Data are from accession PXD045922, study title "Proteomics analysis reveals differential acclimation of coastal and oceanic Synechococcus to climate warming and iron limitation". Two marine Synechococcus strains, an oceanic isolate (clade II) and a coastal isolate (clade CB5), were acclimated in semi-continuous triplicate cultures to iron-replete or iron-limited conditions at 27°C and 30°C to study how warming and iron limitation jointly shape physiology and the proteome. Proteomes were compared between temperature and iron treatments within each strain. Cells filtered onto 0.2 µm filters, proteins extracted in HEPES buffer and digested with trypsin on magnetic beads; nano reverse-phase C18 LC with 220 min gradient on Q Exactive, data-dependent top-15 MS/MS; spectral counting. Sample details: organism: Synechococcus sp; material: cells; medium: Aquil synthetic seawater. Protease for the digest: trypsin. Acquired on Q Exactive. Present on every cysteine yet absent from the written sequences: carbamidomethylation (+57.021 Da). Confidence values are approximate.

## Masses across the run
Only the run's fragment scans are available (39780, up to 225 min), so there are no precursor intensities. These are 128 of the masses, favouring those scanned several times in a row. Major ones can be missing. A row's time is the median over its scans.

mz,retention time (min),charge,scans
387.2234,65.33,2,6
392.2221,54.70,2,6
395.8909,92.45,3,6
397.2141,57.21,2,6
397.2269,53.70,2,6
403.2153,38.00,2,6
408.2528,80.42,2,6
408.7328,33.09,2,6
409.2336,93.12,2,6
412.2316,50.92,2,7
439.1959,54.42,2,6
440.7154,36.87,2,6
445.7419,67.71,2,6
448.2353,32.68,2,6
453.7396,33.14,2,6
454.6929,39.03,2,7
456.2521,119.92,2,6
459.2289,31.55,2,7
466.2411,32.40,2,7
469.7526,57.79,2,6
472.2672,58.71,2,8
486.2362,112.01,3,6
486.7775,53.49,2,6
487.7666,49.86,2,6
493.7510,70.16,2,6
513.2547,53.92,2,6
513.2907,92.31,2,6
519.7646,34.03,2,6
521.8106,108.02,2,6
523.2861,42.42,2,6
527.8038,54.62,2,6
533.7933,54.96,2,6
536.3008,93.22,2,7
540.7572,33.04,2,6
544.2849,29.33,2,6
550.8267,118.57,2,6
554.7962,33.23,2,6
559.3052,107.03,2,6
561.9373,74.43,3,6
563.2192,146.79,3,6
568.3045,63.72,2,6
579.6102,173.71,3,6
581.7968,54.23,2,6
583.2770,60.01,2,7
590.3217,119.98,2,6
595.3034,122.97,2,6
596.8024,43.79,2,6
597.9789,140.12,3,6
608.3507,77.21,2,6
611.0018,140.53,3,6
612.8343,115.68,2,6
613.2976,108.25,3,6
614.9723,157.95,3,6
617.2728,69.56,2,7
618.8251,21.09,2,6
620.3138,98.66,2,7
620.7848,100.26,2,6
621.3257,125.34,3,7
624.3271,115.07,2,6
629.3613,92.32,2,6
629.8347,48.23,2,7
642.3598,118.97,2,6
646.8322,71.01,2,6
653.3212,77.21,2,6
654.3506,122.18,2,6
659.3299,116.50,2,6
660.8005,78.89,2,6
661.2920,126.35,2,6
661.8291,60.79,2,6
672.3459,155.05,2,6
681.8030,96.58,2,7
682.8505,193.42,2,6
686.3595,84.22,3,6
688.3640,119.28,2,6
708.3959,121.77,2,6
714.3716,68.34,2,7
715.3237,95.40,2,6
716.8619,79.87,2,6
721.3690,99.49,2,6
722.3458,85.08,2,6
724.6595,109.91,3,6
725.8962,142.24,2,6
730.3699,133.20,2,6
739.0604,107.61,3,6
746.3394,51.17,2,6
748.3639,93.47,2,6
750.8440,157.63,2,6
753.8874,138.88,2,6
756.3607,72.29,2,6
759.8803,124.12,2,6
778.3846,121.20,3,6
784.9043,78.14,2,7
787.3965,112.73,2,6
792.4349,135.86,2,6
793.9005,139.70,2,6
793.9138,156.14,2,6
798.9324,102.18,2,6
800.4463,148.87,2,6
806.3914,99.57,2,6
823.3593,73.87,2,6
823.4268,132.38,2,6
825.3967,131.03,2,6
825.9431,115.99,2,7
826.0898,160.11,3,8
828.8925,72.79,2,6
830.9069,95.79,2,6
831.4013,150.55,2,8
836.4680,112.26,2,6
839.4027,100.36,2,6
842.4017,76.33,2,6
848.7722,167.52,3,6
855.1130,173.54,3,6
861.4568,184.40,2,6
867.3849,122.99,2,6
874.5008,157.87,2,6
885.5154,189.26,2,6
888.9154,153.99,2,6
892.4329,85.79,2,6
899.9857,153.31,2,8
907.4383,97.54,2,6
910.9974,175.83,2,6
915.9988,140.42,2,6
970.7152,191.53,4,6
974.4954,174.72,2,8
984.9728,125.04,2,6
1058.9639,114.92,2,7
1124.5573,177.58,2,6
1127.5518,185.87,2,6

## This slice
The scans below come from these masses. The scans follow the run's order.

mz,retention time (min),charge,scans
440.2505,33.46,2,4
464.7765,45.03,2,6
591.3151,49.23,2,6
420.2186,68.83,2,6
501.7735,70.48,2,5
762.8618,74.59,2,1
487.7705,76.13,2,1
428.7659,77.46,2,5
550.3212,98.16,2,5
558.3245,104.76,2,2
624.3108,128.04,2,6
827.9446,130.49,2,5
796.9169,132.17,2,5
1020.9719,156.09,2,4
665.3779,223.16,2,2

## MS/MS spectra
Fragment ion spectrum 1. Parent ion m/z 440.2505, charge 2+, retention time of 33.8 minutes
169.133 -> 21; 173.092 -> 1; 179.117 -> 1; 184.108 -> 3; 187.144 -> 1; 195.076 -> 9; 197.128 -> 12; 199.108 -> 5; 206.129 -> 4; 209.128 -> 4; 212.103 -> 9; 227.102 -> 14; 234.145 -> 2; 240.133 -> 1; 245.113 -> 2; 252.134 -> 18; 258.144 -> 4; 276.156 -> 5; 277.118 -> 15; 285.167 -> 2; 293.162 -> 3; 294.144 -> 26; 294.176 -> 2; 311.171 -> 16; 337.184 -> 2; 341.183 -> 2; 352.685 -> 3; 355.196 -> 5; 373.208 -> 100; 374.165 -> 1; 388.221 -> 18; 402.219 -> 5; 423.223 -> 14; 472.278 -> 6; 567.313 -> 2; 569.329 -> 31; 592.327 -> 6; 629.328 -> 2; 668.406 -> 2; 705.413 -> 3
Peak assignments: 169.133 is int. PV-CO, 184.108 is a2, 195.076 is b2-NH3, 197.128 is int. PV, 199.108 is int. PE-CO, 212.103 is b2, 227.102 is int. PE, 258.144 is y2-H2O, 276.156 is y2, 285.167 is y5^2, 293.162 is b3-H2O, 294.144 is b3-NH3, 311.171 is b3, 355.196 is y3-H2O, 373.208 is y3, 423.223 is int. PVPE, 472.278 is y4, 569.329 is y5
Likeliest peptide: NPVPVPEK
Confidence in the match: 99%
Lower-ranked matches: nothing close

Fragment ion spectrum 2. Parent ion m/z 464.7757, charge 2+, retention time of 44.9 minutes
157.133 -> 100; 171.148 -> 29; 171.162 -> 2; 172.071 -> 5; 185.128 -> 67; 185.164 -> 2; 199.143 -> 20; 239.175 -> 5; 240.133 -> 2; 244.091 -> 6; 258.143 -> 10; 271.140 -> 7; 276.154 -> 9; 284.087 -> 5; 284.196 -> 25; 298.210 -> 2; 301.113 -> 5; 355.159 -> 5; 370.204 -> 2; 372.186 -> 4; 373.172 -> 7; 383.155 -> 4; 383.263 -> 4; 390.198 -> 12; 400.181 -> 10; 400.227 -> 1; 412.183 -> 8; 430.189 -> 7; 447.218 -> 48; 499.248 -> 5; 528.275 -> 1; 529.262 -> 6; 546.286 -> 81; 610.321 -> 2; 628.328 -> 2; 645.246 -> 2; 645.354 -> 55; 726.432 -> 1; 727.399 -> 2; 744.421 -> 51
Peak assignments: 157.133 is a2, 171.148 is int. VV-CO, 172.071 is int. GN, 185.128 is b2, 199.143 is int. VV, 244.091 is int. NE, 258.143 is y2-H2O, 271.140 is int. VGN, 276.154 is y2, 284.196 is b3, 298.210 is int. VVV, 301.113 is int. GNE, 370.204 is int. VVGN, 372.186 is y3-H2O, 373.172 is y3-NH3, 383.263 is b4, 390.198 is y3, 400.181 is int. VGNE, 430.189 is y4-NH3, 447.218 is y4, 528.275 is y5-H2O, 529.262 is y5-NH3, 546.286 is y5, 628.328 is y6-NH3, 645.354 is y6, 727.399 is y7-NH3, 744.421 is y7
Likeliest peptide: AIVVVGNEK
Confidence in the match: 99%
Lower-ranked matches: nothing close

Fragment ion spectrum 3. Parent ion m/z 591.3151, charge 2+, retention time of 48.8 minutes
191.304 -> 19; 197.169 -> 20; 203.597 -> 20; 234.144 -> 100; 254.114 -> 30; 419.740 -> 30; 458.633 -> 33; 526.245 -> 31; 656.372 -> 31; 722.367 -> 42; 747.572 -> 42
Peak assignments: 234.144 is y2, 526.245 is y4, 656.372 is b6, 722.367 is y6
Likeliest peptide: KAM[Oxidation]LPVYESK
Confidence in the match: 90%
Lower-ranked matches: nothing close

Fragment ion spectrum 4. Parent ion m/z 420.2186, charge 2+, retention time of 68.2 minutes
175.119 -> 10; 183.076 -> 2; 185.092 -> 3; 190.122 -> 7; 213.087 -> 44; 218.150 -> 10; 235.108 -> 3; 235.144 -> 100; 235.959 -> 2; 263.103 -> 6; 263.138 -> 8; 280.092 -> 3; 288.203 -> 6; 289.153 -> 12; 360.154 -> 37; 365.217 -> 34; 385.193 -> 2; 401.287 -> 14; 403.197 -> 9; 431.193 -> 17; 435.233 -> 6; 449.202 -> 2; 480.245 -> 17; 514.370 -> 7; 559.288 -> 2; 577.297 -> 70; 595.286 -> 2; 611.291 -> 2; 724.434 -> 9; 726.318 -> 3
Peak assignments: 185.092 is int. PD-CO, 213.087 is int. PD, 218.150 is y2, 235.108 is int. DF-CO, 235.144 is a2, 263.103 is int. DF, 263.138 is b2, 289.153 is y5^2, 360.154 is int. PDF, 365.217 is y3, 431.193 is int. PDFA, 480.245 is y4, 559.288 is y5-H2O, 577.297 is y5
Likeliest peptide: YVPDFAK
Confidence in the match: 75%
Lower-ranked matches: another sequence or form - 25%

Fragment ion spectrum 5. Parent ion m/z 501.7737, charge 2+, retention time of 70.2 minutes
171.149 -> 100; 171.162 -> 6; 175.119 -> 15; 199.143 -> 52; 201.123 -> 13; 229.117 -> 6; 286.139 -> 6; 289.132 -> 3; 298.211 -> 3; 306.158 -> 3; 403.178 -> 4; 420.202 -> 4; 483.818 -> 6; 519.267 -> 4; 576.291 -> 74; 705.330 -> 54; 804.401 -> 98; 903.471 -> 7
Peak assignments: 171.149 is a2, 175.119 is y1, 199.143 is b2, 201.123 is int. VE-CO, 229.117 is int. VE, 286.139 is int. VEG, 289.132 is y2-NH3, 298.211 is b3, 306.158 is y2, 403.178 is y3-NH3, 420.202 is y3, 519.267 is y4, 576.291 is y5, 705.330 is y6, 804.401 is y7, 903.471 is y8
Likeliest peptide: VVVEGVNMR
Confidence in the match: 99%
Lower-ranked matches: nothing close

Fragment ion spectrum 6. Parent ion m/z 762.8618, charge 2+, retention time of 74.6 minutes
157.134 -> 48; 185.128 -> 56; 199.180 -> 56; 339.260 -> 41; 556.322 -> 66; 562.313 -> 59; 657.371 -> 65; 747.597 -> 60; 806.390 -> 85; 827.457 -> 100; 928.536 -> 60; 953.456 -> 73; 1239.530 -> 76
Peak assignments: 157.134 is a2, 185.128 is b2, 562.313 is y6, 806.390 is y8, 953.456 is y9, 1239.530 is y12
Likeliest peptide: IATGNDFDESTGGLK
Confidence in the match: 90%
Lower-ranked matches: nothing close

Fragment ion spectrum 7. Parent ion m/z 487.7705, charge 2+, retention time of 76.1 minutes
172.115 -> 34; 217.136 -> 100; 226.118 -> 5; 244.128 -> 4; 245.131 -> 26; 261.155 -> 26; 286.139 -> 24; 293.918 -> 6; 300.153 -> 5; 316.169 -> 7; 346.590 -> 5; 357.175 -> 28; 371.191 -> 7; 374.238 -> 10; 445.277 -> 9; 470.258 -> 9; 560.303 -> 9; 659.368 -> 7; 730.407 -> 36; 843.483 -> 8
Peak assignments: 217.136 is a2, 244.128 is y2-NH3, 245.131 is b2, 261.155 is y2, 286.139 is int. AVD, 300.153 is int. DAI, 316.169 is b3, 357.175 is int. AVDA, 374.238 is y3, 445.277 is y4, 560.303 is y5, 659.368 is y6, 730.407 is y7, 843.483 is y8
Likeliest peptide: MLAVDAINK
Confidence in the match: 99%
Lower-ranked matches: nothing close

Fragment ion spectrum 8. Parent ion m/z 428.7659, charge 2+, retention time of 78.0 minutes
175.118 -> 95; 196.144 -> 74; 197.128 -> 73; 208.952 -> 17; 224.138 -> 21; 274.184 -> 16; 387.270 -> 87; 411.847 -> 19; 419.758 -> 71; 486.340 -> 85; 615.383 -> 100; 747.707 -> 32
Peak assignments: 175.118 is y1, 224.138 is b2-H2O, 274.184 is y2, 387.270 is y3, 419.758 is parent-H2O^2, 486.340 is y4, 615.383 is y5
Likeliest peptide: QIEVLVR
Confidence in the match: 99%
Lower-ranked matches: nothing close

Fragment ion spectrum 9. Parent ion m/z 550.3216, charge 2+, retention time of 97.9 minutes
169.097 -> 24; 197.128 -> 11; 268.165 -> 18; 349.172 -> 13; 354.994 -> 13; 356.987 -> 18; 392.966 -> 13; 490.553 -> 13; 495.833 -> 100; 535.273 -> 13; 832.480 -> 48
Peak assignments: 169.097 is b2, 197.128 is int. PV, 268.165 is b3, 349.172 is y3, 535.273 is y5, 832.480 is y8
Likeliest peptide: APVALLSVSDK
Confidence in the match: 90%
Lower-ranked matches: nothing close

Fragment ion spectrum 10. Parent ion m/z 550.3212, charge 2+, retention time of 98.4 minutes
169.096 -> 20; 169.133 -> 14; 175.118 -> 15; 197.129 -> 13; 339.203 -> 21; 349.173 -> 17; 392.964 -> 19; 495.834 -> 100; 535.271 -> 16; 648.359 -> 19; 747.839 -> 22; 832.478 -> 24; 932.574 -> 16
The same precursor as scan 9. Shared peaks include that scan's b2, y3, y5 and y8.
Peak assignments: 169.096 is b2, 339.203 is b4, 349.173 is y3, 535.271 is y5, 648.359 is y6, 832.478 is y8
Likeliest peptide: APVALLSVSDK
Confidence in the match: 99%
Lower-ranked matches: nothing close

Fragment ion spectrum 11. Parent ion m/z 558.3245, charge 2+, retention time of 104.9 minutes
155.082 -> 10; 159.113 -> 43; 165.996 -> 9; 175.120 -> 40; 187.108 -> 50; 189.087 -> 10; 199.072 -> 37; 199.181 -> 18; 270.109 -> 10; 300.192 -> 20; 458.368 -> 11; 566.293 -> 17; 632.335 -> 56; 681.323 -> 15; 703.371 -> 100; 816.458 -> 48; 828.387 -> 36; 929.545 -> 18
Peak assignments: 159.113 is a2, 175.120 is y1, 187.108 is b2, 300.192 is b3, 632.335 is y6, 703.371 is y7, 816.458 is y8, 929.545 is y9
Likeliest peptide: SVLLASAALDR
Confidence in the match: 99%
Lower-ranked matches: nothing close

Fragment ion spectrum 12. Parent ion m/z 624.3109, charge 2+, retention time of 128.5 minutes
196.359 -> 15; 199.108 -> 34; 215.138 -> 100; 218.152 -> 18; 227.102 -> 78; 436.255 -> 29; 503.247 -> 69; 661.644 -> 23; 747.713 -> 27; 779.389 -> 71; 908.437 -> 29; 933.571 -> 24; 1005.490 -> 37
Peak assignments: 199.108 is int. PE-CO, 215.138 is a2, 218.152 is y2, 227.102 is int. PE, 436.255 is y4, 503.247 is y9^2, 779.389 is y7, 908.437 is y8, 1005.490 is y9
Likeliest peptide: ELPELDDAFAK
Confidence in the match: 99%
Lower-ranked matches: nothing close

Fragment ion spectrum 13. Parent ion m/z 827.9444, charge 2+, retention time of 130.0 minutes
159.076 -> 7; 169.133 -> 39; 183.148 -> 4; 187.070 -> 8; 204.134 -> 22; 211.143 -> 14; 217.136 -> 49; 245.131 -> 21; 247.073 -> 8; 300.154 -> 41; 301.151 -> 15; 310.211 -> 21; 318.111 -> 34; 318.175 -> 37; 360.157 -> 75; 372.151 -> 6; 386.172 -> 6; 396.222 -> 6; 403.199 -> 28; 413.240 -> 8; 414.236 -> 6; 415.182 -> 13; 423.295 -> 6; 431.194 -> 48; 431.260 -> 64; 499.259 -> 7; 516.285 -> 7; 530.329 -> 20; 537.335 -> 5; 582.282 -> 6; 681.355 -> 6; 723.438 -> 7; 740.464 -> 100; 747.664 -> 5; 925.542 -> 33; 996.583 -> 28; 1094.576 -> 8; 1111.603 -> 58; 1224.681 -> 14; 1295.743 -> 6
Peak assignments: 159.076 is int. DA-CO, 183.148 is int. PL-CO, 187.070 is int. DA, 204.134 is y2, 211.143 is int. PL, 217.136 is a2, 245.131 is b2, 247.073 is int. MD, 300.154 is int. DAI, 301.151 is y3-NH3, 310.211 is int. PLV, 318.111 is int. MDA, 318.175 is y3, 360.157 is b3, 372.151 is int. DAGQ, 396.222 is int. GQPL, 403.199 is a4, 414.236 is y4-NH3, 415.182 is int. DAID, 423.295 is int. PLVL, 431.194 is b4, 431.260 is y4, 530.329 is y5, 537.335 is int. PLVLN, 723.438 is y7-NH3, 740.464 is y7, 925.542 is y9, 996.583 is y10, 1094.576 is y11-NH3, 1111.603 is y11, 1224.681 is y12
Likeliest peptide: LMDAIDAGQPLVLNGK
Confidence in the match: 99%
Lower-ranked matches: nothing close

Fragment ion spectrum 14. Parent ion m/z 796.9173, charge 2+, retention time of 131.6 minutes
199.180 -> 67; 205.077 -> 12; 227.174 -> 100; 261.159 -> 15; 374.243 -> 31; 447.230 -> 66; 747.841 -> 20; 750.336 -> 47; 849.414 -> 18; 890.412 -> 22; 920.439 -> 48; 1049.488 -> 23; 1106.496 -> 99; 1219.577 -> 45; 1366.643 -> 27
Peak assignments: 199.180 is a2, 227.174 is b2, 261.159 is int. IF, 374.243 is b3, 447.230 is y4, 750.336 is y7, 849.414 is y8, 920.439 is y9, 1049.488 is y10, 1106.496 is y11, 1219.577 is y12, 1366.643 is y13
Likeliest peptide: IIFLGEAVTSDSANR
Confidence in the match: 99%
Lower-ranked matches: nothing close

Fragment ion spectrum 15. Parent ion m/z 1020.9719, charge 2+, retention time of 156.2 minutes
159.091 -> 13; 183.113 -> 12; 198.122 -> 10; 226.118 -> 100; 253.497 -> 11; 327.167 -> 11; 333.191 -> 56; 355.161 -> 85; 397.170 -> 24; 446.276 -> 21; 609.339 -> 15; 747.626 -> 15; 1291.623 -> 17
Peak assignments: 159.091 is imm. W, 183.113 is a2, 333.191 is y2, 355.161 is int. PQE, 397.170 is b4, 446.276 is y3, 609.339 is y4
Likeliest peptide: [Gln->pyro-Glu]-QVADPQESAYNM[Oxidation]VYLWK
Confidence in the match: 90%
Lower-ranked matches: nothing close

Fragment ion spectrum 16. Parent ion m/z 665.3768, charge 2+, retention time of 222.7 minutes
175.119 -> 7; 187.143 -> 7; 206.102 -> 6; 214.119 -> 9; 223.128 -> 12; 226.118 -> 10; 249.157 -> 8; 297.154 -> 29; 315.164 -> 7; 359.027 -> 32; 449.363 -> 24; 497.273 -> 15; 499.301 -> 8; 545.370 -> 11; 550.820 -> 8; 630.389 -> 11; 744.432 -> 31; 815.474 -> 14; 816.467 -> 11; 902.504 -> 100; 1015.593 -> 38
Peak assignments: 175.119 is y1, 214.119 is b3, 297.154 is b4-H2O, 315.164 is b4, 497.273 is b6-H2O, 499.301 is y10-H2O^2, 630.389 is y6, 744.432 is y7, 815.474 is y8, 902.504 is y9, 1015.593 is y10
Likeliest peptide: AAATISANASAIIR
Confidence in the match: 99%
Lower-ranked matches: nothing close

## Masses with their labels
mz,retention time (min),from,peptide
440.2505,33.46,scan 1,NPVPVPEK
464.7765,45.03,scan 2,AIVVVGNEK
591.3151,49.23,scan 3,KAM[Oxidation]LPVYESK
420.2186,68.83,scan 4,YVPDFAK (uncertain)
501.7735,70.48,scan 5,VVVEGVNMR
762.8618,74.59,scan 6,IATGNDFDESTGGLK
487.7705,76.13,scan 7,MLAVDAINK
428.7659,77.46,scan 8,QIEVLVR
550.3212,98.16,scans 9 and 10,APVALLSVSDK
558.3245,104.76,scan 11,SVLLASAALDR
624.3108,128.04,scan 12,ELPELDDAFAK
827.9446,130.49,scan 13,LMDAIDAGQPLVLNGK
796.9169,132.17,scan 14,IIFLGEAVTSDSANR
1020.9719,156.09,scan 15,[Gln->pyro-Glu]-QVADPQESAYNM[Oxidation]VYLWK
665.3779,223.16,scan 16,AAATISANASAIIR